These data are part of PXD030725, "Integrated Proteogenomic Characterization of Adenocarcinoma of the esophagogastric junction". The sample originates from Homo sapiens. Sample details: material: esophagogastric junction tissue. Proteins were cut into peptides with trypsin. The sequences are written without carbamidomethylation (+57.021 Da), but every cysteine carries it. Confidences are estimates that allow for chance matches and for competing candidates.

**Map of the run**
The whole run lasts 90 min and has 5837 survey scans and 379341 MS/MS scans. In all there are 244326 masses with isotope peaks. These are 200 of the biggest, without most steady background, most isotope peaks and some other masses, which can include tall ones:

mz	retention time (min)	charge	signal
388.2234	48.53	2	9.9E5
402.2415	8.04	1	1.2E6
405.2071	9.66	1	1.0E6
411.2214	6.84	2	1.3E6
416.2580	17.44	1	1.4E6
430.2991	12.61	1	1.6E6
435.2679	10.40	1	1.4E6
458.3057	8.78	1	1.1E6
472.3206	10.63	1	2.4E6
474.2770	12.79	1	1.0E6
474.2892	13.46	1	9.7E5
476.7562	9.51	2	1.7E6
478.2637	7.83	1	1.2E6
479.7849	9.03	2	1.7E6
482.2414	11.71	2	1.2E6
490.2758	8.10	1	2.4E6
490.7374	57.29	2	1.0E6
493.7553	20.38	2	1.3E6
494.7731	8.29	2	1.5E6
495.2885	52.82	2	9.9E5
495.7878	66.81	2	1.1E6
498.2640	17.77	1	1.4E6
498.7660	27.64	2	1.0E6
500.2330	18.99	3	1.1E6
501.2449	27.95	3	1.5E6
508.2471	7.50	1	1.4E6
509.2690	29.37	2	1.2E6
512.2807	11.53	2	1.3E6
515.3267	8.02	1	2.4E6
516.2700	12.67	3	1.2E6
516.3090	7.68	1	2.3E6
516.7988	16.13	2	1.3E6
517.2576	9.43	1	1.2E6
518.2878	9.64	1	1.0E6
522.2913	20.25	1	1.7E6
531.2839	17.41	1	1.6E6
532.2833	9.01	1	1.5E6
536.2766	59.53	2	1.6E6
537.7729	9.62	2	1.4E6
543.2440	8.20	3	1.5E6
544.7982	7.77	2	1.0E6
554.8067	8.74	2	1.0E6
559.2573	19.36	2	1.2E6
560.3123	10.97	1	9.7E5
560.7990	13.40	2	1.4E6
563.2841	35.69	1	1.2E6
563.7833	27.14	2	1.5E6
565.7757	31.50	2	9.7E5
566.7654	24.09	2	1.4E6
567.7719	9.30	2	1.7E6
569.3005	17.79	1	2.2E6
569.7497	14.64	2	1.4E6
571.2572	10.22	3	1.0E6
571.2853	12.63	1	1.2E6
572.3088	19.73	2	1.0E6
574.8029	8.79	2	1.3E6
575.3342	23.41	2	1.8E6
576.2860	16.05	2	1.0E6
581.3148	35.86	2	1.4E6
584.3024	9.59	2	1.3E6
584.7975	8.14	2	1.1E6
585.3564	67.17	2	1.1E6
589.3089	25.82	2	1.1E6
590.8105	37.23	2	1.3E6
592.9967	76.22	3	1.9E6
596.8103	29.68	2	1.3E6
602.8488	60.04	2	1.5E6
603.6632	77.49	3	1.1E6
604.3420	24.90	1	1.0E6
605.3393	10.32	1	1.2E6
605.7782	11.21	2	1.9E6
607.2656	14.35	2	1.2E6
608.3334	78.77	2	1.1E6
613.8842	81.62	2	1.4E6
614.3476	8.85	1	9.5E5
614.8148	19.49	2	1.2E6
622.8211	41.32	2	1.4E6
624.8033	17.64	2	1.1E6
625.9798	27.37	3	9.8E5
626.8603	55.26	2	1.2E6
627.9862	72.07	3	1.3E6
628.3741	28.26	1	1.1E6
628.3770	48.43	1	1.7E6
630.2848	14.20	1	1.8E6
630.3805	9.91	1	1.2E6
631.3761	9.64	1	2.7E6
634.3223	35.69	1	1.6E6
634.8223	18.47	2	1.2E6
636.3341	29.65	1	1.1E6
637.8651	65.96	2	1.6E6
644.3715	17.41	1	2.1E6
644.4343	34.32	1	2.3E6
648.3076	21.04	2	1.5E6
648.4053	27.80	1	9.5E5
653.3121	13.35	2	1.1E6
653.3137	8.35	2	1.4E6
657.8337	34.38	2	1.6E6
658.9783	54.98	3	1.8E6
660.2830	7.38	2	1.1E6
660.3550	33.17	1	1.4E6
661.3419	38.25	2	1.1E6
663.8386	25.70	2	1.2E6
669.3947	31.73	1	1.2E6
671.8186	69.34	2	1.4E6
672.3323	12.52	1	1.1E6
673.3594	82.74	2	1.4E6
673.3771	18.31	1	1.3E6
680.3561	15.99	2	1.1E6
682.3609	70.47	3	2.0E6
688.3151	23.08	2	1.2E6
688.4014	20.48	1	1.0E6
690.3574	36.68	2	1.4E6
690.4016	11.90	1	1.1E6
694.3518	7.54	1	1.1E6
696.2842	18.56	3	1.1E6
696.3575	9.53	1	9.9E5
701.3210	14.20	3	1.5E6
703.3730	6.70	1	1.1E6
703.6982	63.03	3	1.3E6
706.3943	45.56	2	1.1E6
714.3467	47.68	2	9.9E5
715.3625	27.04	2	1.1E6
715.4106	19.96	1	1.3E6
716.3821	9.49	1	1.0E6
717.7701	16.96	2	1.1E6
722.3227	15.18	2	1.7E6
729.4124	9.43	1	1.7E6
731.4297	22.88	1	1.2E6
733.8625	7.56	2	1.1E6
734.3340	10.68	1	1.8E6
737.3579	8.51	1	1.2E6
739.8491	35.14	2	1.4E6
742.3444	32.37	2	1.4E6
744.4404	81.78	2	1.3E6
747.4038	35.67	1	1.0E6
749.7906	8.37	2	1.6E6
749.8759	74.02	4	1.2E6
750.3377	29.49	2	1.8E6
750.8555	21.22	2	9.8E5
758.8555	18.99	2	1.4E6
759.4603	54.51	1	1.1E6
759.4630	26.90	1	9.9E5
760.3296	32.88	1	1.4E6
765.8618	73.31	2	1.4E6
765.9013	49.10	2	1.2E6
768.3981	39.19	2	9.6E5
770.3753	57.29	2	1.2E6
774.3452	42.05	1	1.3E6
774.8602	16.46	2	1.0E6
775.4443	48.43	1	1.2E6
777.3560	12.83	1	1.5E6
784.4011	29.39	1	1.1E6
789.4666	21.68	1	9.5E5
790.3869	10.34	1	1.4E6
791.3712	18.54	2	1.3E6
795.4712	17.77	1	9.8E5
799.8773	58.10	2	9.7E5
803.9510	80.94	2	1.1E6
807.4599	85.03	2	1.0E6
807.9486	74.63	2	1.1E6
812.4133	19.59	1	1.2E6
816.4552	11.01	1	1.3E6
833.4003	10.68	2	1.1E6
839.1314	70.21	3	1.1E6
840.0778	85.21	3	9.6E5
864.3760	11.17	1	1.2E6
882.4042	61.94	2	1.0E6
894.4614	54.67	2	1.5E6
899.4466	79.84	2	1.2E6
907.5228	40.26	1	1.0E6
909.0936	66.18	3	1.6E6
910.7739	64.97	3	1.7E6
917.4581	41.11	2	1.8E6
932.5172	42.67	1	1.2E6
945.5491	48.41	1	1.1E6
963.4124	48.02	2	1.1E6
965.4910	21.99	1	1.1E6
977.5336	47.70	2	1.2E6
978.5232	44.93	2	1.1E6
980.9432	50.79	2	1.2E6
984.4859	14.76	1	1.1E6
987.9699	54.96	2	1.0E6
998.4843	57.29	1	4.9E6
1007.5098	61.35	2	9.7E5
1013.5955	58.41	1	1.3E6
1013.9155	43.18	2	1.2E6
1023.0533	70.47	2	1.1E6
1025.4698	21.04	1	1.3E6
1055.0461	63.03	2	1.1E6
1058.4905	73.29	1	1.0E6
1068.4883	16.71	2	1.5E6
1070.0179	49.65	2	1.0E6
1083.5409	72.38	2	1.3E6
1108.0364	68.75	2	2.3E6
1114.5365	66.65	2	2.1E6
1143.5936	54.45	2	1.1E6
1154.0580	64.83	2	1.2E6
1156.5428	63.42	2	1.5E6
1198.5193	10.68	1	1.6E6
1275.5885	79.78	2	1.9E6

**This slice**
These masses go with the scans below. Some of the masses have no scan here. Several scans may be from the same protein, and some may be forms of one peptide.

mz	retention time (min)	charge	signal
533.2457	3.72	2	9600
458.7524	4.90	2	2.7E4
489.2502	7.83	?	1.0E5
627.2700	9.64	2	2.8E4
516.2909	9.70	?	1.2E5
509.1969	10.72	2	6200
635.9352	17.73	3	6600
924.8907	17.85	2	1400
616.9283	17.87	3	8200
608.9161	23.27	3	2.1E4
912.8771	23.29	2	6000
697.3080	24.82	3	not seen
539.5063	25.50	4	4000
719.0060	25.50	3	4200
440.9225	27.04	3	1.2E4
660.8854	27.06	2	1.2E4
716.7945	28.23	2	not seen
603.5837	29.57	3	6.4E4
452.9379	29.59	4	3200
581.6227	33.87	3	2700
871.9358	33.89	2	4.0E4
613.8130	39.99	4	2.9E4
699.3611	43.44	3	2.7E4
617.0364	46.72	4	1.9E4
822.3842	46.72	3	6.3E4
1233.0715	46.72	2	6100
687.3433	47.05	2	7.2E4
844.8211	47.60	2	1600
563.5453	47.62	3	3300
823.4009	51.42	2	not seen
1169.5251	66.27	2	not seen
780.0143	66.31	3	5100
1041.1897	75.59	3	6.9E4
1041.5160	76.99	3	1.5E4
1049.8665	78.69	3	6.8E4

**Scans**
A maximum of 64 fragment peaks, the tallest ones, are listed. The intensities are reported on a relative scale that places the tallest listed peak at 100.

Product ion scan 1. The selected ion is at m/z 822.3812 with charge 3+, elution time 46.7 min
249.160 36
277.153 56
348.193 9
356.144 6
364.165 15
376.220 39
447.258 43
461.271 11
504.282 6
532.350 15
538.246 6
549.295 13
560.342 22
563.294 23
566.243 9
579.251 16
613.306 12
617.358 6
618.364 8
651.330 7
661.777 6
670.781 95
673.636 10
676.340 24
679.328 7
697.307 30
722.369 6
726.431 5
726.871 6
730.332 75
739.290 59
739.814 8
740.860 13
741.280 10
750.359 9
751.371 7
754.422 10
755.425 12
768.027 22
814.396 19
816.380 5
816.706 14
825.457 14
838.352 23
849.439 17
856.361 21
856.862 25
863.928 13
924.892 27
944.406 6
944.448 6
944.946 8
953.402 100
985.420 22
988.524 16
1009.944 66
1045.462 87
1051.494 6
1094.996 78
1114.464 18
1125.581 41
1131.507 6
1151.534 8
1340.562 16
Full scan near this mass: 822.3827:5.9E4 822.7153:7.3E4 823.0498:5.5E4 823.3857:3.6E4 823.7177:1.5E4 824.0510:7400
Rank 1: YLVALGHAYHPEEFVCSQCGK [very strong, 99%]
Ions assigned: 249.160 [a2] | 277.153 [b2] | 356.144 [PEE internal] | 364.165 [y3] | 376.220 [b3] | 447.258 [b4] | 532.350 [a5] | 560.342 [b5] | 563.294 [b10²⁺] | 579.251 [y5] | 617.358 [b6] | 661.777 [y11-H2O²⁺] | 670.781 [y11²⁺] | 676.340 [b12²⁺] | 697.307 [y18³⁺] | 726.431 [a7] | 730.332 [y19³⁺] | 739.290 [y6] | 740.860 [b13²⁺] | 754.422 [b7] | 768.027 [y20³⁺] | 814.396 [b14²⁺] | 816.380 [precursor-H2O³⁺] | 816.706 [precursor-NH3³⁺] | 825.457 [b8] | 838.352 [y7] | 856.361 [y14²⁺] | 856.862 [y14²⁺ M+1] | 863.928 [b15²⁺] | 924.892 [y15²⁺] | 944.406 [y16-H2O²⁺] | 953.402 [y16²⁺] | 985.420 [y8] | 988.524 [b9] | 1009.944 [y17²⁺] | 1045.462 [y18²⁺] | 1051.494 [b18²⁺] | 1094.996 [y19²⁺] | 1114.464 [y9] | 1125.581 [b10] | 1131.507 [b19²⁺] | 1151.534 [y20²⁺] | 1340.562 [y11]

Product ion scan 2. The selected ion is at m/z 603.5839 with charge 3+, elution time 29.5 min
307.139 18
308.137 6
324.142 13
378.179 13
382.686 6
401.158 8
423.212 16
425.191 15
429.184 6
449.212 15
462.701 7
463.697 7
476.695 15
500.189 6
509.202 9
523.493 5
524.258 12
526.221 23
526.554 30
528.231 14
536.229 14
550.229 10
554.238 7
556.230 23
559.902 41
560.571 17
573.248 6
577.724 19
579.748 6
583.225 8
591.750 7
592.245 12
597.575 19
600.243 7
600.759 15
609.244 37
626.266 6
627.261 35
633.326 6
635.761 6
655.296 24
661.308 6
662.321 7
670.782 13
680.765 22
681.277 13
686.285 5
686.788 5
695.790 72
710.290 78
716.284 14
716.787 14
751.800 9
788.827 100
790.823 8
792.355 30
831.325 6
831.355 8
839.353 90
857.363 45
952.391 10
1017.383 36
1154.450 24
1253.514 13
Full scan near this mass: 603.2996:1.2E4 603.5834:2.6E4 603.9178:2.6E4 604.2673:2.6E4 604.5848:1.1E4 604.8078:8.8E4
Rank 1: MTWHVHCFTCAACK [very strong, 99%]
Ions assigned: 307.139 [y2] | 324.142 [WH internal] | 378.179 [y3] | 401.158 [b3-H2O] | 423.212 [WHV internal] | 425.191 [TWH internal] | 429.184 [y7²⁺] | 449.212 [y4] | 476.695 [b7²⁺] | 500.189 [y8-H2O²⁺] | 509.202 [y8²⁺] | 524.258 [TWHV internal] | 526.221 [y12³⁺] | 526.554 [y12³⁺ M+1] | 528.231 [a4] | 550.229 [b8²⁺] | 556.230 [b4] | 559.902 [y13³⁺] | 577.724 [y9²⁺] | 591.750 [b9-H2O²⁺] | 597.575 [precursor-H2O³⁺] | 600.759 [b9²⁺] | 609.244 [y5] | 627.261 [y10²⁺] | 655.296 [b5] | 680.765 [b10²⁺] | 686.788 [y11-H2O²⁺] | 695.790 [y11²⁺] | 710.290 [y6] | 716.284 [b11²⁺] | 716.787 [b11²⁺ M+1] | 751.800 [b12²⁺] | 788.827 [y12²⁺] | 792.355 [b6] | 839.353 [y13²⁺] | 857.363 [y7] | 952.391 [b7] | 1017.383 [y8] | 1154.450 [y9] | 1253.514 [y10]

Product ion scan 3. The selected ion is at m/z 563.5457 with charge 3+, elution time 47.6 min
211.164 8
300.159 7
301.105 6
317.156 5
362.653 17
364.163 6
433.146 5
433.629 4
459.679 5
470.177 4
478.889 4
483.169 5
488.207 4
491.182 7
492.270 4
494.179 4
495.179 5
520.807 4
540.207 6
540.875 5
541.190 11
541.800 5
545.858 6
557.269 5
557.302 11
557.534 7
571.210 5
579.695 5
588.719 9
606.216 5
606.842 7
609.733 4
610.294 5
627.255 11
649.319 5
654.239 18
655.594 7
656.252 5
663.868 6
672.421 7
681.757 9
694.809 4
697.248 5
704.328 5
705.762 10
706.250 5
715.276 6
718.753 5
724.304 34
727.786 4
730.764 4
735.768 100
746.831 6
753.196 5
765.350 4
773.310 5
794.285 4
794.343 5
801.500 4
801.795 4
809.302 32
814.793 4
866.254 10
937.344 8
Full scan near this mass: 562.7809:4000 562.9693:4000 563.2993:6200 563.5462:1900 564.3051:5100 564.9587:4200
Rank 1: AFYMEEGVPYCER with a calcium ion in place of two protons (+37.947 Da) (unlocalised) [strong, 90%]
Ions assigned: 362.653 [y5²⁺] | 364.163 [b3-H2O] | 588.719 [y9²⁺] | 627.255 [y4] | 654.239 [y10²⁺] | 724.304 [y5] | 735.768 [y11²⁺] | 809.302 [y12²⁺] | 866.254 [b7]

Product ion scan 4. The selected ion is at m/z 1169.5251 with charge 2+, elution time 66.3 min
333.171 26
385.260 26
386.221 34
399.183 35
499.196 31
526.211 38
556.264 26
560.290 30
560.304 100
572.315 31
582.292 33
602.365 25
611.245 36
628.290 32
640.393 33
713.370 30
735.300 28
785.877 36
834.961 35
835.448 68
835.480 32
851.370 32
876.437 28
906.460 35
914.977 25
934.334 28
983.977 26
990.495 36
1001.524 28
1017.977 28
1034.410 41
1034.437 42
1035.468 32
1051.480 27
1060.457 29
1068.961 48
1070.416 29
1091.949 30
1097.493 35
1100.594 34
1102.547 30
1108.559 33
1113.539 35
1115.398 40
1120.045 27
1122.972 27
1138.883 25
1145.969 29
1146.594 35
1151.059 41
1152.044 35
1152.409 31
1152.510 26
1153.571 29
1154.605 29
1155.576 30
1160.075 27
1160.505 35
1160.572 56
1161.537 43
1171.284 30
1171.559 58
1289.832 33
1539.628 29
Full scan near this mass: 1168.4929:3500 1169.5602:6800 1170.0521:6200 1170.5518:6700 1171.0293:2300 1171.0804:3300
Rank 1: GM[Oxidation]GGGGWGEPAVGRPRGDTGGHAW [very weak, 30%]; else SWHDTCFVCAICQINLEGK [very weak, 20%]
More than one peptide fits the precursor and some of the fragments.
Ions assigned under the best match: 628.290 [y6] | 1035.468 [y10-H2O] | 1160.505 [precursor-H2O²⁺]

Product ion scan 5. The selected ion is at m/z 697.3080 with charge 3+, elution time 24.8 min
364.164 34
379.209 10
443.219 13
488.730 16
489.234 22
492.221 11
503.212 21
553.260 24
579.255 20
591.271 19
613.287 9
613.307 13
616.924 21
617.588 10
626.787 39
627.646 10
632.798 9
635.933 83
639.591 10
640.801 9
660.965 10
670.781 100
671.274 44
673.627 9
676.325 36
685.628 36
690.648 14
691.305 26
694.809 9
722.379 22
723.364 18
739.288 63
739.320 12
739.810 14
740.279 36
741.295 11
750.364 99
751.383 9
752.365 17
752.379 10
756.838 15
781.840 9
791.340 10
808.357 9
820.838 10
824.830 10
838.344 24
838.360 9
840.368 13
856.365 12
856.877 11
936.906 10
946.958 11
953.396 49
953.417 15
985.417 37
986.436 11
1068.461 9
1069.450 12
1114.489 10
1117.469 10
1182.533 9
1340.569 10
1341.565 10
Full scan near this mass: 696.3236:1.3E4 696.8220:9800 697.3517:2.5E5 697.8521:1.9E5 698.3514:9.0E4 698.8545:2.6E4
Against scan 1, this peptide measures about 375.22 Da lighter. Shared peaks include scan 1's y5, y6, y7, y8, y11, y11²⁺, y14²⁺ and y16²⁺. Shifted by that mass, divided by the ion's charge: that scan's b7 to 379.209 (b4 here), b9 to 613.307 (b6 here), b10 to 750.364 (b7 here), b12²⁺ to 488.730 (b9²⁺ here), b13²⁺ to 553.260 (b10²⁺ here).
Rank 1: ALGHAYHPEEFVCSQCGK [very strong, 99%]
Ions assigned: 364.164 [y3] | 379.209 [b4] | 488.730 [b9²⁺] | 492.221 [y4] | 503.212 [PEEF internal] | 553.260 [b10²⁺] | 579.255 [y5] | 613.307 [b6] | 626.787 [b11²⁺] | 635.933 [y16³⁺] | 670.781 [y11²⁺] | 676.325 [b12²⁺] | 691.305 [precursor-H2O³⁺] | 739.288 [y6] | 739.320 [y12²⁺] | 750.364 [b7] | 820.838 [y13²⁺] | 838.360 [y7] | 856.365 [y14²⁺] | 953.396 [y16²⁺] | 985.417 [y8] | 1340.569 [y11] | 1341.565 [y11 M+1]

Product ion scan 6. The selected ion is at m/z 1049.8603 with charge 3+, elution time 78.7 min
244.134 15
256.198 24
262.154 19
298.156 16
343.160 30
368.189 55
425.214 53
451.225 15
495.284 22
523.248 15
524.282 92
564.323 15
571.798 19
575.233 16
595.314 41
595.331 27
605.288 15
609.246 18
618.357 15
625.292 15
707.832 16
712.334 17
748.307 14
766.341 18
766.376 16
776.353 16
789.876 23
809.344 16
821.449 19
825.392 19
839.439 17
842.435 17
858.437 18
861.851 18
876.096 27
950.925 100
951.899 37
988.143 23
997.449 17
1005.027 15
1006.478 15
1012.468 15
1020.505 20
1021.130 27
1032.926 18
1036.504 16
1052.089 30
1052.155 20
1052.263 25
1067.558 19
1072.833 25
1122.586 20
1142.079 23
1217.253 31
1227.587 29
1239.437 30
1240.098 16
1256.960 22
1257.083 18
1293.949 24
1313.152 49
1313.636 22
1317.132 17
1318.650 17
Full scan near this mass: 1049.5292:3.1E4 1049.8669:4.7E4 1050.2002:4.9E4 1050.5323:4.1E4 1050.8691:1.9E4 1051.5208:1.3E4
Rank 1: [Delta:H(2)C(2)]-AAQAGVAVGDWVLSIDGENAGSLTHIEAQNK [weak, 40%]
Ions assigned: 244.134 [y2-NH3] | 343.160 [AVGD internal] | 368.189 [b4] | 425.214 [b5] | 451.225 [HIEA internal] | 524.282 [b6] | 595.314 [b7] | 839.439 [y7] | 1122.586 [y10-H2O] | 1227.587 [y23²⁺]

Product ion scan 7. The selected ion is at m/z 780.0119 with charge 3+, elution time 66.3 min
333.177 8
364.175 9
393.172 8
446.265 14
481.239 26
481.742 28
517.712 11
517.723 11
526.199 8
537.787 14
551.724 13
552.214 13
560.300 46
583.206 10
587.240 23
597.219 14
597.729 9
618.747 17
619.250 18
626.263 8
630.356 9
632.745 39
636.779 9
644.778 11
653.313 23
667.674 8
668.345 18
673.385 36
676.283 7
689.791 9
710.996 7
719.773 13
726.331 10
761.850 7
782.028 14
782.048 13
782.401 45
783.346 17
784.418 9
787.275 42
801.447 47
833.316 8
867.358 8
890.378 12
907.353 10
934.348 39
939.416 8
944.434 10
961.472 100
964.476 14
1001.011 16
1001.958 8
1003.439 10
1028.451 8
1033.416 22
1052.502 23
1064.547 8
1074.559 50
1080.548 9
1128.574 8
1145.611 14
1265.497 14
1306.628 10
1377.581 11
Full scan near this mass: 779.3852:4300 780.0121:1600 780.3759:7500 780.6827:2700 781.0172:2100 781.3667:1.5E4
Rank 1: SWHDTCFVCAICQINLEGK [very strong, 99%]
Ions assigned: 333.177 [y3] | 393.172 [b3-H2O] | 446.265 [y4] | 481.239 [y8²⁺] | 481.742 [y8²⁺ M+1] | 526.199 [b4] | 537.787 [y9²⁺] | 560.300 [y5] | 597.219 [b9²⁺] | 632.745 [b10²⁺] | 653.313 [y11²⁺] | 673.385 [y6] | 784.418 [y7-NH3] | 787.275 [b6] | 801.447 [y7] | 934.348 [b7] | 944.434 [y8-NH3] | 961.472 [y8] | 1003.439 [b16²⁺] | 1033.416 [b8] | 1074.559 [y9] | 1128.574 [y10-NH3] | 1145.611 [y10] | 1377.581 [b11]

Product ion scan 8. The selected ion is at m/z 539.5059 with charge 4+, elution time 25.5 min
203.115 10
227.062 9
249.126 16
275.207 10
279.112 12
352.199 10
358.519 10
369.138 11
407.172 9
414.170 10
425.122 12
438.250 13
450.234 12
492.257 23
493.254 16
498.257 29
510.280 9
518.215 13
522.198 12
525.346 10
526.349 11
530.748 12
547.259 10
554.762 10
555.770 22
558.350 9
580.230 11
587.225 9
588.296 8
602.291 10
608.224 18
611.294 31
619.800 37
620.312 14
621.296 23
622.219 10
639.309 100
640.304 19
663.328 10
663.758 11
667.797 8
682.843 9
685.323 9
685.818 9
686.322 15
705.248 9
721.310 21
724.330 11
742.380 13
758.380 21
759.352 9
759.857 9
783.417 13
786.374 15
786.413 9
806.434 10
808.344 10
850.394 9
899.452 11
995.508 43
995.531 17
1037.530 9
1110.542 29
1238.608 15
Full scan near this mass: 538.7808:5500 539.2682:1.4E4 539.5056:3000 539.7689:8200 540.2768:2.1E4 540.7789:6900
Rank 1: HLTGTEFMQDPDEEHLKK [strong, 90%]
Ions assigned: 275.207 [y2] | 279.112 [FM internal] | 352.199 [b3] | 407.172 [FMQ internal] | 492.257 [b5-H2O] | 498.257 [y8²⁺] | 522.198 [FMQD internal] | 525.346 [y4] | 547.259 [y9-NH3²⁺] | 555.770 [y9²⁺] | 608.224 [PDEEH internal] | 611.294 [y10-NH3²⁺] | 619.800 [y10²⁺] | 621.296 [b6-H2O] | 639.309 [b6] | 685.323 [y11²⁺] | 685.818 [y11²⁺ M+1] | 686.322 [y11²⁺ M+2] | 721.310 [PDEEHL internal] | 758.380 [a7] | 786.374 [b7] | 995.508 [y8] | 1110.542 [y9] | 1238.608 [y10]

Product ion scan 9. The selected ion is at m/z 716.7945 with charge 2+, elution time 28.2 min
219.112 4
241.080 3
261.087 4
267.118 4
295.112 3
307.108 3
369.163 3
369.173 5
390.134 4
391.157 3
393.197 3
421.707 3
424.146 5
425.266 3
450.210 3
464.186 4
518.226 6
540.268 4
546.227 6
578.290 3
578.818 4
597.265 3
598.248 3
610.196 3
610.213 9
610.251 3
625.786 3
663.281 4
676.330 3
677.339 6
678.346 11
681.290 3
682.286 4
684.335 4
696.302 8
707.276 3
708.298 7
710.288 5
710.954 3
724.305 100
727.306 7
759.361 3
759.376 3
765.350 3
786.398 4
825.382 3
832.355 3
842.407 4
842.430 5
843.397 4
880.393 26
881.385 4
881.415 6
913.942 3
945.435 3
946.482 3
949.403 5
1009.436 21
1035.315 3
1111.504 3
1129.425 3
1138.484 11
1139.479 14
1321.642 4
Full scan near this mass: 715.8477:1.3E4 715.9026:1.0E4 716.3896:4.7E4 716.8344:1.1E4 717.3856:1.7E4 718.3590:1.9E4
Rank 1: YMEEGVPYCER [very strong, 99%]
Ions assigned: 261.087 [ME internal] | 267.118 [a2] | 295.112 [b2] | 424.146 [b3] | 464.186 [y3] | 610.213 [b5] | 707.276 [y5-NH3] | 724.305 [y5] | 880.393 [y7] | 1009.436 [y8] | 1129.425 [b9] | 1138.484 [y9] | 1139.479 [y9 M+1]

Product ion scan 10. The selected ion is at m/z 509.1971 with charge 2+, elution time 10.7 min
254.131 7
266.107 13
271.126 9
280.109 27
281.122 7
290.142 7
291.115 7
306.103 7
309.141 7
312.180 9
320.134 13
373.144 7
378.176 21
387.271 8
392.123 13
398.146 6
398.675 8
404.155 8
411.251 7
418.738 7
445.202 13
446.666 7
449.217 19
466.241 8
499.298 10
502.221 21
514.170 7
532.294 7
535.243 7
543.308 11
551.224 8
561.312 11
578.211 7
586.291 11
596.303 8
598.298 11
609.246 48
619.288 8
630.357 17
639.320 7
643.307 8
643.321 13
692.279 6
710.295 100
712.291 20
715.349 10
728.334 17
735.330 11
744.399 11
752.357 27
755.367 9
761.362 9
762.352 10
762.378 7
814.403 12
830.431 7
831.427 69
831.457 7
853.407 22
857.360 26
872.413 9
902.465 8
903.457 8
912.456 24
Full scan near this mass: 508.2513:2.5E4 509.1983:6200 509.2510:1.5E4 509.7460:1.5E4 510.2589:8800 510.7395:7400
Relative to scan 2, the neutral mass is about 791.35 Da lighter. The peaks in common include scan 2's y3, y4, y5, y6 and y7.
Rank 1: CFTCAACK [very strong, 99%]
Ions assigned: 280.109 [a2] | 378.176 [y3] | 449.217 [y4] | 609.246 [y5] | 692.279 [y6-H2O] | 710.295 [y6] | 857.360 [y7]

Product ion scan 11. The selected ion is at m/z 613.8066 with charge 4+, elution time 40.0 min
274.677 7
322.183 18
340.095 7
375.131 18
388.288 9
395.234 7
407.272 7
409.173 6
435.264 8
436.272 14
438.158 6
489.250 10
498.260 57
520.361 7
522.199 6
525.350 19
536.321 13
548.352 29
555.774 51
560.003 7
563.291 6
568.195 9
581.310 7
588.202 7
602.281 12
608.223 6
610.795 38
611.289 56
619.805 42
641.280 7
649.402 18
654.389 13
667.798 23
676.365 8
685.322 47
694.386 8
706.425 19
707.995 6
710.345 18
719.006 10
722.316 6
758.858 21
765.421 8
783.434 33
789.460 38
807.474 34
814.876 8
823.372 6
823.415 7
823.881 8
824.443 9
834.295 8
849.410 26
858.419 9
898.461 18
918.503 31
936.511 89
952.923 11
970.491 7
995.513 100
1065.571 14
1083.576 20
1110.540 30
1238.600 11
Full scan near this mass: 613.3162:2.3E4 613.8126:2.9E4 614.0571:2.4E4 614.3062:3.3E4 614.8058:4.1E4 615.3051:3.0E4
Relative to scan 8, the neutral mass is about 297.20 Da heavier. Shared peaks include that scan's y4, y8, y8²⁺, y9, y9²⁺, y10, y10²⁺ and y11²⁺. Shifted by that mass: that scan's b3 to 649.402 (b6 here), b6 to 936.511 (b9 here), b7 to 1083.576 (b10 here).
Rank 1: ILAHLTGTEFMQDPDEEHLKK [very strong, 99%]
Ions assigned: 274.677 [b5²⁺] | 322.183 [LAH internal] | 375.131 [MQD internal] | 388.288 [y3] | 395.234 [b8-H2O²⁺] | 407.272 [a4] | 435.264 [b4] | 489.250 [y8-H2O²⁺] | 498.260 [y8²⁺] | 520.361 [a5] | 522.199 [FMQD internal] | 525.350 [y4] | 548.352 [b5] | 555.774 [y9²⁺] | 610.795 [y10-H2O²⁺] | 611.289 [y10-NH3²⁺] | 619.805 [y10²⁺] | 649.402 [b6] | 654.389 [y5] | 685.322 [y11²⁺] | 706.425 [b7] | 719.006 [y18³⁺] | 758.858 [y12²⁺] | 765.421 [y6-H2O] | 783.434 [y6] | 789.460 [b8-H2O] | 807.474 [b8] | 814.876 [y13-NH3²⁺] | 823.372 [y13²⁺] | 823.881 [y13²⁺ M+1] | 898.461 [y7] | 918.503 [b9-H2O] | 936.511 [b9] | 952.923 [y16²⁺] | 995.513 [y8] | 1065.571 [b10-H2O] | 1083.576 [b10] | 1110.540 [y9] | 1238.600 [y10]

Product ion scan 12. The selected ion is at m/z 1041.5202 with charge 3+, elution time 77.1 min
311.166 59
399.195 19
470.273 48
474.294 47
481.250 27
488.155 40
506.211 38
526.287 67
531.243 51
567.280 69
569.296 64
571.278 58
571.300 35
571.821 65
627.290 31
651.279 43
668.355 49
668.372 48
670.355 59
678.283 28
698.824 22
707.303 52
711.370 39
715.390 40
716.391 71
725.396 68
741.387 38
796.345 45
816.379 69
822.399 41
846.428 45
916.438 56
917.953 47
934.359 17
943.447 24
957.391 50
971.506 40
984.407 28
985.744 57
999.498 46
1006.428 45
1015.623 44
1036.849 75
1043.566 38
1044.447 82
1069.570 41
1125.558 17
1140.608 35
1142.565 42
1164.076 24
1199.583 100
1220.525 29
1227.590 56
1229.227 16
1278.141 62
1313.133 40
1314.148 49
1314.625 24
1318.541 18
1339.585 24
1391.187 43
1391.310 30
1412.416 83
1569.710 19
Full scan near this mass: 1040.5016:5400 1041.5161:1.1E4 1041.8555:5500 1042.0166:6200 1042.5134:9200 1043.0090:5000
Rank 1: AAQAGVAVGDWVLSIDGEN[Deamidated]AGSLTHIEAQNK [weak, 45%]; else AAQAGVAVGDWVLSIDGENAGSLTHIEAQNK at M+1 [very weak, 10%]; else AAQAGVAVGDWVLSIDGENAGSLTHIEAQN[Deamidated]K [very weak, 5%]
Ions assigned under the best match: 399.195 [b5] | 481.250 [b6-NH3] | 569.296 [b7] | 571.278 [y5-H2O] | 668.372 [b8] | 725.396 [b9] | 822.399 [b10-H2O] | 999.498 [y19²⁺] | 1125.558 [b12] | 1140.608 [y10] | 1199.583 [y22²⁺] | 1313.133 [y25²⁺] | 1391.187 [y27²⁺]

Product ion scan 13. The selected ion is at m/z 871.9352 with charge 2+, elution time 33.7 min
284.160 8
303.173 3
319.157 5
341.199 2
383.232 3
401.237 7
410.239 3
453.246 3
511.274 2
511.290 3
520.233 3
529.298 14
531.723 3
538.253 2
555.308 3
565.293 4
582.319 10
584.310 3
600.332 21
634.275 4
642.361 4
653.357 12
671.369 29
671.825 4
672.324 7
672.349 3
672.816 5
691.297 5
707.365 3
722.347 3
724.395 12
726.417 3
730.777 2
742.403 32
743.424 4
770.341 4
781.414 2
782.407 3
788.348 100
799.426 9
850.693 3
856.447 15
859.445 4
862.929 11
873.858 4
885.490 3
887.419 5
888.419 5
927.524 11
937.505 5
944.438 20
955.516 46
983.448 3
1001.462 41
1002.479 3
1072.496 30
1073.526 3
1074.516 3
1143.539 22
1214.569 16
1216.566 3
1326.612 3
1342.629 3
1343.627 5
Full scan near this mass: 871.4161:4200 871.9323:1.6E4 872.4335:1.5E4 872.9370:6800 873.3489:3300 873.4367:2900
Rank 1: TSIVQAAAGGVPGGGSNN[Deamidated]GK [strong, 95%]
Ions assigned: 284.160 [b3-H2O] | 319.157 [y3] | 401.237 [b4] | 511.290 [b5-H2O] | 520.233 [y5] | 529.298 [b5] | 582.319 [b6-H2O] | 600.332 [b6] | 634.275 [y7] | 653.357 [b7-H2O] | 671.369 [b7] | 691.297 [y8] | 724.395 [b8-H2O] | 742.403 [b8] | 770.341 [y9-H2O] | 781.414 [b9-H2O] | 782.407 [b9-NH3] | 788.348 [y9] | 799.426 [b9] | 856.447 [b10] | 862.929 [precursor-H2O²⁺] | 887.419 [y10] | 888.419 [y10 M+1] | 927.524 [a11] | 937.505 [b11-H2O] | 944.438 [y11] | 955.516 [b11] | 983.448 [y12-H2O] | 1001.462 [y12] | 1072.496 [y13] | 1143.539 [y14] | 1214.569 [y15] | 1342.629 [y16] | 1343.627 [y16 M+1]

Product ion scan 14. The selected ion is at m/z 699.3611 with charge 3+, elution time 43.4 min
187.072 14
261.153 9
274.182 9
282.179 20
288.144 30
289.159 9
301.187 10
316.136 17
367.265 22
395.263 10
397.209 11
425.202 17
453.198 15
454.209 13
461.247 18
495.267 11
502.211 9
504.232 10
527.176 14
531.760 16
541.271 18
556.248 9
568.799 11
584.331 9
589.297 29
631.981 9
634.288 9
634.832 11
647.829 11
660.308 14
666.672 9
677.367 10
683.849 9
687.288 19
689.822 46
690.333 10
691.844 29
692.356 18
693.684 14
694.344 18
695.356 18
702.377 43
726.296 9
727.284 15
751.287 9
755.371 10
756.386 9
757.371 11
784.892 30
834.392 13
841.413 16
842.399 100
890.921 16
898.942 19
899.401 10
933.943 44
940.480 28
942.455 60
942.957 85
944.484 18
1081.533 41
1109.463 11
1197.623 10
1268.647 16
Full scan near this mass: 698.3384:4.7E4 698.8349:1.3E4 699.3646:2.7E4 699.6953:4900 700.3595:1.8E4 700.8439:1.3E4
Rank 1: VLSIDGENAGSLTHIEAQNK [very strong, 99%]
Ions assigned: 261.153 [y2] | 282.179 [b3-H2O] | 395.263 [b4-H2O] | 589.297 [y5] | 634.832 [y12²⁺] | 691.844 [y13²⁺] | 693.684 [precursor-NH3³⁺] | 702.377 [y6] | 756.386 [y14²⁺] | 784.892 [y15²⁺] | 842.399 [y16²⁺] | 898.942 [y17²⁺] | 933.943 [y18-NH3²⁺] | 940.480 [y8] | 942.455 [y18²⁺] | 942.957 [y18²⁺ M+1] | 1197.623 [y11] | 1268.647 [y12]

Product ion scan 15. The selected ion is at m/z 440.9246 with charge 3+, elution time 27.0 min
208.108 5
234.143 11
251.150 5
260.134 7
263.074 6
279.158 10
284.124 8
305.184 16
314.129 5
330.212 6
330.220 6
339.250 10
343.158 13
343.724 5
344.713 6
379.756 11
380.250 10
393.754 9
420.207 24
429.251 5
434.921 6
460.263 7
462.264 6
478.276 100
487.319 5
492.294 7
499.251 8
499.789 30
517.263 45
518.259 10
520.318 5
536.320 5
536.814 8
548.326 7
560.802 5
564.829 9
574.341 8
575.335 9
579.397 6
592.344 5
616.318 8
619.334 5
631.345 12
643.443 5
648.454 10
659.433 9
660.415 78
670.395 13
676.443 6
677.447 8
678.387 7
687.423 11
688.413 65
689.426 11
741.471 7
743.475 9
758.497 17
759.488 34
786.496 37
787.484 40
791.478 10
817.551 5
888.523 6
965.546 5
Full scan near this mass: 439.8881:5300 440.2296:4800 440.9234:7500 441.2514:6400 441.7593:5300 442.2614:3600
Rank 1: QPLRPLVPDASK [very strong, 99%]
Ions assigned: 208.108 [b2-H2O] | 234.143 [y2] | 284.124 [PDA internal] | 305.184 [y3] | 344.713 [b6-NH3²⁺] | 393.754 [b7-H2O²⁺] | 420.207 [y4] | 434.921 [precursor-H2O³⁺] | 478.276 [b4-NH3] | 499.251 [y5-H2O] | 499.789 [b9-H2O²⁺] | 517.263 [y5] | 548.326 [y10²⁺] | 574.341 [b5-H2O] | 575.335 [b5-NH3] | 592.344 [b5] | 616.318 [y6] | 676.443 [PLRPLV internal] | 687.423 [b6-H2O] | 688.413 [b6-NH3] | 786.496 [b7-H2O] | 787.484 [b7-NH3] | 965.546 [y9-NH3]

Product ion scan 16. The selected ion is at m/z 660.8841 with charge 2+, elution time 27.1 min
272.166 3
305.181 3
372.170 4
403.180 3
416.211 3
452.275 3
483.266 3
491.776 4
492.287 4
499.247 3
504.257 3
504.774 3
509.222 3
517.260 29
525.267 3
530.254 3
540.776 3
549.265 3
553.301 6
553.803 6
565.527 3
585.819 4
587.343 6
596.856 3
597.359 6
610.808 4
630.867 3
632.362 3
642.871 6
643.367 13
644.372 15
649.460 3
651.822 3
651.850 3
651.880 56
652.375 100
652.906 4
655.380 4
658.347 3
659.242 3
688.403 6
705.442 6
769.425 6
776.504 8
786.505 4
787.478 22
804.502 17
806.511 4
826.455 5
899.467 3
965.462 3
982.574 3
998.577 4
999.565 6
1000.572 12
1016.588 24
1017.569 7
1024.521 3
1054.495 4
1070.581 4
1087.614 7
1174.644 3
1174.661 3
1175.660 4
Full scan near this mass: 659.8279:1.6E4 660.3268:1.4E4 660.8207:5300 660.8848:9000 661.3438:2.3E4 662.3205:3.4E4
Rank 1: QPLRPLVPDASK [very strong, 99%]
Ions assigned: 305.181 [y3] | 403.180 [y4-NH3] | 483.266 [y9-NH3²⁺] | 499.247 [y5-H2O] | 517.260 [y5] | 596.856 [y11²⁺] | 651.880 [precursor-H2O²⁺] | 652.375 [precursor-NH3²⁺] | 688.403 [b6-NH3] | 705.442 [b6] | 786.505 [b7-H2O] | 787.478 [b7-NH3] | 804.502 [b7] | 826.455 [y8] | 982.574 [y9] | 998.577 [b9-H2O] | 999.565 [b9-NH3] | 1016.588 [b9] | 1070.581 [b10-NH3] | 1087.614 [b10] | 1174.661 [b11] | 1175.660 [y11-NH3]

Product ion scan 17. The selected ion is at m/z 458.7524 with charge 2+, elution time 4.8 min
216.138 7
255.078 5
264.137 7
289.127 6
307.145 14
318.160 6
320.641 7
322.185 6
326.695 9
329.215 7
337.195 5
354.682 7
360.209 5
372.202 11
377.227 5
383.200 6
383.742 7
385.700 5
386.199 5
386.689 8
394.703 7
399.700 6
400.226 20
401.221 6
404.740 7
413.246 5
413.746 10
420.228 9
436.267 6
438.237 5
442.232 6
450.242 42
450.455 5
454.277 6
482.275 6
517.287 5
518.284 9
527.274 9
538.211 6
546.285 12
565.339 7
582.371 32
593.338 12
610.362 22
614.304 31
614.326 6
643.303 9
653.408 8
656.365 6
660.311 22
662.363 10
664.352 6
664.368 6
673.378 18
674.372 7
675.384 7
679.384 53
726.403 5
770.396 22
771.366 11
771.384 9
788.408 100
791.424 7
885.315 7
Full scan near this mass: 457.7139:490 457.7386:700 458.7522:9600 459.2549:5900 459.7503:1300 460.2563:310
Rank 1: KDRPLCK [very strong, 98%]
Ions assigned: 216.138 [a2] | 307.145 [y2] | 337.195 [y5²⁺] | 383.200 [b3-NH3] | 385.700 [b6²⁺] | 386.199 [y6-NH3²⁺] | 394.703 [y6²⁺] | 400.226 [b3] | 420.228 [y3] | 450.242 [precursor-NH3²⁺] | 482.275 [DRPL internal] | 517.287 [y4] | 527.274 [RPLC internal] | 582.371 [a5] | 593.338 [b5-NH3] | 610.362 [b5] | 656.365 [y5-NH3] | 673.378 [y5] | 770.396 [b6] | 771.384 [y6-NH3] | 788.408 [y6]

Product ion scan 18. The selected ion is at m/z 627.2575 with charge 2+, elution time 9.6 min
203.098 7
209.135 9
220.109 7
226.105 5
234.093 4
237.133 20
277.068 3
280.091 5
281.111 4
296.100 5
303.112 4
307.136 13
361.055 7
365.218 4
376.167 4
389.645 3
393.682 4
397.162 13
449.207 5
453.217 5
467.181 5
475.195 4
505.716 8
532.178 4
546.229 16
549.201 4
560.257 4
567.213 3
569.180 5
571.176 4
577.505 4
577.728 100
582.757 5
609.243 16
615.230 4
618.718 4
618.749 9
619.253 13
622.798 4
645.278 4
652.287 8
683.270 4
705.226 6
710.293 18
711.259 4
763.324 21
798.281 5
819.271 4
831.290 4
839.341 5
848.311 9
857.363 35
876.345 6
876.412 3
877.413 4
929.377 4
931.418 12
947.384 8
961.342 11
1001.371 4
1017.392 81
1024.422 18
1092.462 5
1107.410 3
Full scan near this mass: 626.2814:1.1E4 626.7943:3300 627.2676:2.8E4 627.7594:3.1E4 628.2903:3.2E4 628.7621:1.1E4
Relative to scan 10, this peptide measures about 236.12 Da heavier. Recurring here: that scan's y5, y6 and y7.
Rank 1: VHCFTCAACK [very strong, 99%]
Ions assigned: 237.133 [b2] | 303.112 [CAA internal] | 397.162 [b3] | 569.180 [CFTC internal] | 577.728 [y9²⁺] | 609.243 [y5] | 618.749 [precursor-NH3²⁺] | 619.253 [precursor-NH3²⁺ M+1] | 645.278 [b5] | 710.293 [y6] | 839.341 [y7-H2O] | 857.363 [y7] | 876.345 [b7] | 929.377 [b8-H2O] | 947.384 [b8] | 1017.392 [y8] | 1107.410 [b9]

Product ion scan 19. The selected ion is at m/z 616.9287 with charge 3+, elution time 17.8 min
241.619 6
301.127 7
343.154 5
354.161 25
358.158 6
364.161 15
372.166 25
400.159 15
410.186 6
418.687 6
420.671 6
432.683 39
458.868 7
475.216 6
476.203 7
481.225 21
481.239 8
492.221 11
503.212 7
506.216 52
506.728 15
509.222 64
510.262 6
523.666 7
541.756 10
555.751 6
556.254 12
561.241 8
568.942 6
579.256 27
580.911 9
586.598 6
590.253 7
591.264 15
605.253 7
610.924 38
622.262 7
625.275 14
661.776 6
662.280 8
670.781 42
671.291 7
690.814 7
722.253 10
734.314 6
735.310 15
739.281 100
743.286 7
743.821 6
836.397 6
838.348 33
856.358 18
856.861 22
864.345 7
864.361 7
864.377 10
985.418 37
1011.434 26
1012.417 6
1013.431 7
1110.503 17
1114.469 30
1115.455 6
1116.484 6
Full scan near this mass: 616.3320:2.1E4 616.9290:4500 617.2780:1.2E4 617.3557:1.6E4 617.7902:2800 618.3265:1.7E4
Compared with scan 5, the neutral mass is about 241.14 Da lighter. The peaks in common include that scan's y3, y4, y5, y6, y7, y8, y11²⁺ and y14²⁺. Shifted by that mass, divided by the ion's charge: scan 5's b6 to 372.166 (b3 here), b7 to 509.222 (b4 here), b10²⁺ to 432.683 (b7²⁺ here), b11²⁺ to 506.216 (b8²⁺ here), b12²⁺ to 555.751 (b9²⁺ here).
Rank 1: HAYHPEEFVCSQCGK [very strong, 99%]
Ions assigned: 301.127 [YH internal] | 364.161 [y3] | 372.166 [b3] | 432.683 [b7²⁺] | 481.225 [a4] | 492.221 [y4] | 503.212 [PEEF internal] | 506.216 [b8²⁺] | 509.222 [b4] | 555.751 [b9²⁺] | 561.241 [y5-H2O] | 579.256 [y5] | 610.924 [precursor-H2O³⁺] | 622.262 [y10²⁺] | 661.776 [y11-H2O²⁺] | 662.280 [y11-H2O²⁺ M+1] | 670.781 [y11²⁺] | 722.253 [y6-NH3] | 734.314 [b12-H2O²⁺] | 735.310 [b6] | 739.281 [y6] | 838.348 [y7] | 856.358 [y14²⁺] | 856.861 [y14²⁺ M+1] | 864.361 [b7] | 985.418 [y8] | 1011.434 [b8] | 1110.503 [b9] | 1114.469 [y9]

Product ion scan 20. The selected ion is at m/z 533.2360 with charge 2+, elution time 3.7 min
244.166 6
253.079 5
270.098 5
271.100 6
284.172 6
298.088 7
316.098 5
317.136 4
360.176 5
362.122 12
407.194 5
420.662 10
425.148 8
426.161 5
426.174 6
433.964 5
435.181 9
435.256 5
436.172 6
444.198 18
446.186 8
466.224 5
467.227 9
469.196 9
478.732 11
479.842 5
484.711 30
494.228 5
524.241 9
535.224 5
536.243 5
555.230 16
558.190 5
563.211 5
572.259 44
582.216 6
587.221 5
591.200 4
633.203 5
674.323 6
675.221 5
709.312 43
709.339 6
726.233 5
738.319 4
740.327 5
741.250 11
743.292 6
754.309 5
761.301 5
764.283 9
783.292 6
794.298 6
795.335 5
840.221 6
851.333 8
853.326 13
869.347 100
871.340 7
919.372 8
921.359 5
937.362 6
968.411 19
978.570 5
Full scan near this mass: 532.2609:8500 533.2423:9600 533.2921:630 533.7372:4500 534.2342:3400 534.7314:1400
Rank 1: PVCHQCHK [very strong, 99%]
Ions assigned: 284.172 [y2] | 435.181 [y6²⁺] | 444.198 [y3] | 484.711 [y7²⁺] | 524.241 [precursor-H2O²⁺] | 555.230 [y4-NH3] | 563.211 [HQCH internal] | 572.259 [y4] | 709.312 [y5] | 764.283 [b6-H2O] | 869.347 [y6] | 919.372 [b7] | 968.411 [y7]

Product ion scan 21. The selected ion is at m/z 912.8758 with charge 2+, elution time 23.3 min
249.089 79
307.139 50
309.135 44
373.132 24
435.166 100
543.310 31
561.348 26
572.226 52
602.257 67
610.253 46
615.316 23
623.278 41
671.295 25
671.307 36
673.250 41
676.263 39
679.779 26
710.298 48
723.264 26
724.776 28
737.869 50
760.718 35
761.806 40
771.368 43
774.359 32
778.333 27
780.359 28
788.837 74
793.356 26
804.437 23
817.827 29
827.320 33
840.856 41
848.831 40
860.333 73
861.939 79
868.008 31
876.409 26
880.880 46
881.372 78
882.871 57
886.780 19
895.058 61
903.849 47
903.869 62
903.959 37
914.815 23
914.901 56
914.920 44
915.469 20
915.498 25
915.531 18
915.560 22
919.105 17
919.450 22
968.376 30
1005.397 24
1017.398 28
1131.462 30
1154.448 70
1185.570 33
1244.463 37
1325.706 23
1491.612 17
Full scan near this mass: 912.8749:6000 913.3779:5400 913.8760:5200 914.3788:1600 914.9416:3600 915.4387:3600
Against scan 2, the neutral mass is about 16.01 Da heavier. Shared peaks include scan 2's y2, y6, y8, y9 and y12²⁺. Moved by the same mass: that scan's b4 to 572.226, b5 to 671.295, b7 to 968.376.
Rank 1: M[Oxidation]TWHVHCFTCAACK [very strong, 99%]
Ions assigned: 249.089 [b2] | 307.139 [y2] | 435.166 [b3] | 572.226 [b4] | 671.295 [b5] | 710.298 [y6] | 788.837 [y12²⁺] | 903.869 [precursor-H2O²⁺] | 968.376 [b7] | 1017.398 [y8] | 1154.448 [y9]

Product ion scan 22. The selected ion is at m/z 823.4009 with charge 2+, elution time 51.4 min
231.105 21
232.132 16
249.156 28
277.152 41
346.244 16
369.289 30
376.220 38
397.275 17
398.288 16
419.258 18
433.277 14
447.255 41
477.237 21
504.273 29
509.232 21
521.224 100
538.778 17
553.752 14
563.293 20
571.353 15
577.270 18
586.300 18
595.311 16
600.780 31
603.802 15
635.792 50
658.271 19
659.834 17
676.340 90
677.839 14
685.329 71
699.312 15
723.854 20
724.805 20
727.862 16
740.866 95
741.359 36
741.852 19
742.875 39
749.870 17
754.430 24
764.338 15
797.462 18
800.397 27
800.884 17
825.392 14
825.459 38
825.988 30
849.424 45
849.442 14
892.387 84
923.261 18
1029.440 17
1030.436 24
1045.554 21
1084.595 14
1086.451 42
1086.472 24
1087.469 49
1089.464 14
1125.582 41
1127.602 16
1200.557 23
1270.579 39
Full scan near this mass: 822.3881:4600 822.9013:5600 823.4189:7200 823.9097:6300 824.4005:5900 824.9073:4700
Against scan 1, the neutral mass is about 819.33 Da lighter. Shared peaks include scan 1's b3, b4, b7, b8, b10, b10²⁺, b12²⁺ and b13²⁺. Moved by the same mass, divided by the ion's charge: that scan's y11 to 521.224 (y4 here), y18²⁺ to 635.792 (y11²⁺ here), y19²⁺ to 685.329 (y12²⁺ here).
Rank 1: YLVALGHAYHPEEF [very strong, 99%]
Ions assigned: 249.156 [a2] | 277.152 [b2] | 376.220 [b3] | 447.255 [b4] | 521.224 [y4] | 563.293 [b10²⁺] | 635.792 [y11²⁺] | 658.271 [y5] | 676.340 [b12²⁺] | 685.329 [y12²⁺] | 740.866 [b13²⁺] | 754.430 [b7] | 797.462 [a8] | 825.459 [b8] | 892.387 [y7] | 1029.440 [y8] | 1086.472 [y9] | 1125.582 [b10] | 1270.579 [y11]

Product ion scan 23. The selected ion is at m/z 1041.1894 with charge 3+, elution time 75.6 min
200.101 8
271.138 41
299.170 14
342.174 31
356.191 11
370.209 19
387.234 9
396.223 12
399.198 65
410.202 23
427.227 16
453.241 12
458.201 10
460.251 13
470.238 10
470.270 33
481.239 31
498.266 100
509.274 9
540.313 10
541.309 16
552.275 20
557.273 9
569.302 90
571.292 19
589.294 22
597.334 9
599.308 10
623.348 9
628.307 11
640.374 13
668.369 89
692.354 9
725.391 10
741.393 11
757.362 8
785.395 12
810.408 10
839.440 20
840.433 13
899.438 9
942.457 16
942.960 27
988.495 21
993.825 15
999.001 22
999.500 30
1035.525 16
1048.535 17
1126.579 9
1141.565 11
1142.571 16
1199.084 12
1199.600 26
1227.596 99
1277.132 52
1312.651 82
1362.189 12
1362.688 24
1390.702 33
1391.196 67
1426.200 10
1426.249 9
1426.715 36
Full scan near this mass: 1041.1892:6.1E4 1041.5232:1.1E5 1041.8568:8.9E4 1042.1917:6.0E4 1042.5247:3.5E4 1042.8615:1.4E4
Rank 1: AAQAGVAVGDWVLSIDGENAGSLTHIEAQNK [very strong, 99%]
Ions assigned: 200.101 [AQ internal] | 271.138 [b3] | 299.170 [AGVA internal] | 342.174 [b4] | 356.191 [QAGV internal] | 399.198 [b5] | 458.201 [VGDW internal] | 460.251 [y4] | 470.270 [a6] | 481.239 [b6-NH3] | 498.266 [b6] | 541.309 [a7] | 552.275 [b7-NH3] | 569.302 [b7] | 571.292 [y5-H2O] | 589.294 [y5] | 599.308 [y11²⁺] | 640.374 [a8] | 668.369 [b8] | 725.391 [b9] | 839.440 [y7] | 840.433 [b10] | 942.457 [y18²⁺] | 942.960 [y18²⁺ M+1] | 993.825 [y29³⁺] | 999.001 [y19²⁺] | 999.500 [y19²⁺ M+1] | 1035.525 [precursor-NH3³⁺] | 1048.535 [y20²⁺] | 1141.565 [y21²⁺] | 1199.084 [y22²⁺] | 1227.596 [y23²⁺] | 1277.132 [y24²⁺] | 1312.651 [y25²⁺] | 1362.189 [y26²⁺] | 1362.688 [y26²⁺ M+1] | 1390.702 [y27²⁺] | 1391.196 [y27²⁺ M+1] | 1426.200 [y28²⁺]

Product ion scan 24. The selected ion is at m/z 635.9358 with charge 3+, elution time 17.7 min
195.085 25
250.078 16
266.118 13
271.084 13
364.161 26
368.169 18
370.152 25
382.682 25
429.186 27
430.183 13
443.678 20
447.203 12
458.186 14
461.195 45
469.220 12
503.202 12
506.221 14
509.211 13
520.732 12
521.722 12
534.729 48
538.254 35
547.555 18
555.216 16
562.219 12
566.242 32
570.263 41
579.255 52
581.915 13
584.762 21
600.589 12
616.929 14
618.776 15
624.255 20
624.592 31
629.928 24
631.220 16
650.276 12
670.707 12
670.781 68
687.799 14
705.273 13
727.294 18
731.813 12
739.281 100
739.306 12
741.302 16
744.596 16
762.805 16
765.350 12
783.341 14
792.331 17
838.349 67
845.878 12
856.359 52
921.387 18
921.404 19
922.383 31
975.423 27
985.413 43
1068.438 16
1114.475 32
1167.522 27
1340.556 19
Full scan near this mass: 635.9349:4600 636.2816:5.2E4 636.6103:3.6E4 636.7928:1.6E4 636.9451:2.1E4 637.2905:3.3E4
Compared with scan 19, this peptide measures about 57.02 Da heavier. Shared peaks include that scan's y3, y5, y6, y7, y8, y9, y11²⁺ and y14²⁺. Shifted by that mass, divided by the ion's charge: that scan's b3 to 429.186 (b4 here), b4 to 566.242 (b5 here), b6 to 792.331 (b7 here), b7 to 921.387 (b8 here), b7²⁺ to 461.195 (b8²⁺ here).
Rank 1: GHAYHPEEFVCSQCGK [very strong, 99%]
Ions assigned: 195.085 [b2] | 364.161 [y3] | 370.152 [y6²⁺] | 429.186 [b4] | 461.195 [b8²⁺] | 469.220 [AYHP internal] | 534.729 [b9²⁺] | 562.219 [y5-NH3] | 566.242 [b5] | 579.255 [y5] | 616.929 [y15³⁺] | 629.928 [precursor-H2O³⁺] | 670.781 [y11²⁺] | 739.281 [y6] | 739.306 [y12²⁺] | 762.805 [b13-H2O²⁺] | 792.331 [b7] | 838.349 [y7] | 856.359 [y14²⁺] | 921.387 [b8] | 985.413 [y8] | 1068.438 [b9] | 1114.475 [y9] | 1167.522 [b10] | 1340.556 [y11]

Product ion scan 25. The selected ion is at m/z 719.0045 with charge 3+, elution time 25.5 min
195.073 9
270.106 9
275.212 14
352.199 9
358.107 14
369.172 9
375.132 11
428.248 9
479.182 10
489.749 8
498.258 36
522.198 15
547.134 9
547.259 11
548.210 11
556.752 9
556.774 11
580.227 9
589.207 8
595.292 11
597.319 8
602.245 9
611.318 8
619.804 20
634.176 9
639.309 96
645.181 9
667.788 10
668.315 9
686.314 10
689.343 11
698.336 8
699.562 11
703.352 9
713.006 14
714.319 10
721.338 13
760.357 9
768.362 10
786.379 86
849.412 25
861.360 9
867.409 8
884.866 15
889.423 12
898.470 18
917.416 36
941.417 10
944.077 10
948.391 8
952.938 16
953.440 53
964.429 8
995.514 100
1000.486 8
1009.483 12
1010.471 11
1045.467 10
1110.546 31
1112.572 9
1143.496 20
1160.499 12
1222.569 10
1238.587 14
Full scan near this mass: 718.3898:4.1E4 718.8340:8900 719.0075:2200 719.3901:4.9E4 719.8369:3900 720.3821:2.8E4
Same neutral mass as scan 8, in a different charge state and at about the same time. Shared peaks include that scan's b6, b7, y2, y8, y8²⁺, y9, y10 and y10²⁺.
Rank 1: HLTGTEFMQDPDEEHLKK [very strong, 99%]
Ions assigned: 275.212 [y2] | 352.199 [b3] | 375.132 [MQD internal] | 489.749 [y8-NH3²⁺] | 498.258 [y8²⁺] | 522.198 [FMQD internal] | 547.259 [y9-NH3²⁺] | 611.318 [a6] | 619.804 [y10²⁺] | 639.309 [b6] | 713.006 [precursor-H2O³⁺] | 768.362 [b7-H2O] | 786.379 [b7] | 889.423 [a8] | 898.470 [y7] | 917.416 [b8] | 952.938 [y16²⁺] | 995.514 [y8] | 1000.486 [y17-H2O²⁺] | 1009.483 [y17²⁺] | 1045.467 [b9] | 1110.546 [y9] | 1143.496 [b10-NH3] | 1160.499 [b10] | 1238.587 [y10]

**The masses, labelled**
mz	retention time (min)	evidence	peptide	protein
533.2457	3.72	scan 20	PVCHQCHK	PDLIM7
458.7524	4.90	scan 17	KDRPLCK	PDLIM7 (or a close relative)
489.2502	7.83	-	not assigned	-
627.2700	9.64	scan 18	VHCFTCAACK	PDLIM7
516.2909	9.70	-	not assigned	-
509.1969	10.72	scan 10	CFTCAACK	PDLIM7
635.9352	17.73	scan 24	GHAYHPEEFVCSQCGK	PDLIM7
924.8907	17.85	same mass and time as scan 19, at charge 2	HAYHPEEFVCSQCGK	PDLIM7
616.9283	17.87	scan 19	HAYHPEEFVCSQCGK	PDLIM7
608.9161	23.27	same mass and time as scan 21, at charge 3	M[Oxidation]TWHVHCFTCAACK	PDLIM7
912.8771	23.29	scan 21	M[Oxidation]TWHVHCFTCAACK	PDLIM7
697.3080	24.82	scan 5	ALGHAYHPEEFVCSQCGK	PDLIM7
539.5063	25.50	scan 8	HLTGTEFMQDPDEEHLKK	PDLIM7
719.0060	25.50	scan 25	HLTGTEFMQDPDEEHLKK	PDLIM7
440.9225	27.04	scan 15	QPLRPLVPDASK	PDLIM7
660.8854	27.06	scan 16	QPLRPLVPDASK	PDLIM7
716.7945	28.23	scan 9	YMEEGVPYCER	PDLIM7
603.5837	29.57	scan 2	MTWHVHCFTCAACK	PDLIM7
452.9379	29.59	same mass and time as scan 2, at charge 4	MTWHVHCFTCAACK	PDLIM7
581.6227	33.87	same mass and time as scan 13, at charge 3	TSIVQAAAGGVPGGGSNN[Deamidated]GK	PDLIM7
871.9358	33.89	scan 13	TSIVQAAAGGVPGGGSNN[Deamidated]GK	PDLIM7
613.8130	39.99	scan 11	ILAHLTGTEFMQDPDEEHLKK	PDLIM7
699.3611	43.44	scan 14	VLSIDGENAGSLTHIEAQNK	PDLIM7
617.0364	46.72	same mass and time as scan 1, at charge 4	YLVALGHAYHPEEFVCSQCGK	PDLIM7
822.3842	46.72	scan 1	YLVALGHAYHPEEFVCSQCGK	PDLIM7
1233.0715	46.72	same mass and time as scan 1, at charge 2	YLVALGHAYHPEEFVCSQCGK	PDLIM7
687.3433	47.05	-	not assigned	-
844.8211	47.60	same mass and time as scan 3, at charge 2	AFYMEEGVPYCER with a calcium ion in place of two protons (+37.947 Da) (unlocalised)	PDLIM7
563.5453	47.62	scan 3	AFYMEEGVPYCER + a calcium ion in place of two protons (+37.947 Da) (site open)	PDLIM7
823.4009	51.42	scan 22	YLVALGHAYHPEEF	PDLIM7
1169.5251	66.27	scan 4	GM[Oxidation]GGGGWGEPAVGRPRGDTGGHAW (only a guess)	-
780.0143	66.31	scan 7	SWHDTCFVCAICQINLEGK	PDLIM7
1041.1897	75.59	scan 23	AAQAGVAVGDWVLSIDGENAGSLTHIEAQNK	PDLIM7
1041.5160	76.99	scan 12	AAQAGVAVGDWVLSIDGEN[Deamidated]AGSLTHIEAQNK (only a guess)	PDLIM7, if the peptide is right
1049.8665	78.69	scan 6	[Delta:H(2)C(2)]-AAQAGVAVGDWVLSIDGENAGSLTHIEAQNK (only a guess)	PDLIM7, if the peptide is right

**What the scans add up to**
- Scans 1, 2, 3, 5, 7, 8, 9, 10, 11, 13, 14, 15, 16, 17, 18, 19, 20, 21, 22, 23, 24 and 25: 19 peptides of PDZ and LIM domain protein 7 (PDLIM7, Q9NR12). These scans cover residues 39-69, 134-145, 169-189, 259-278, 280-287, 293-313, 358-371, 378-390, 420-438 and 444-450 of its 457 residues. 1 of the peptides could also come from a close relative. Scans 6 and 12 may belong here too.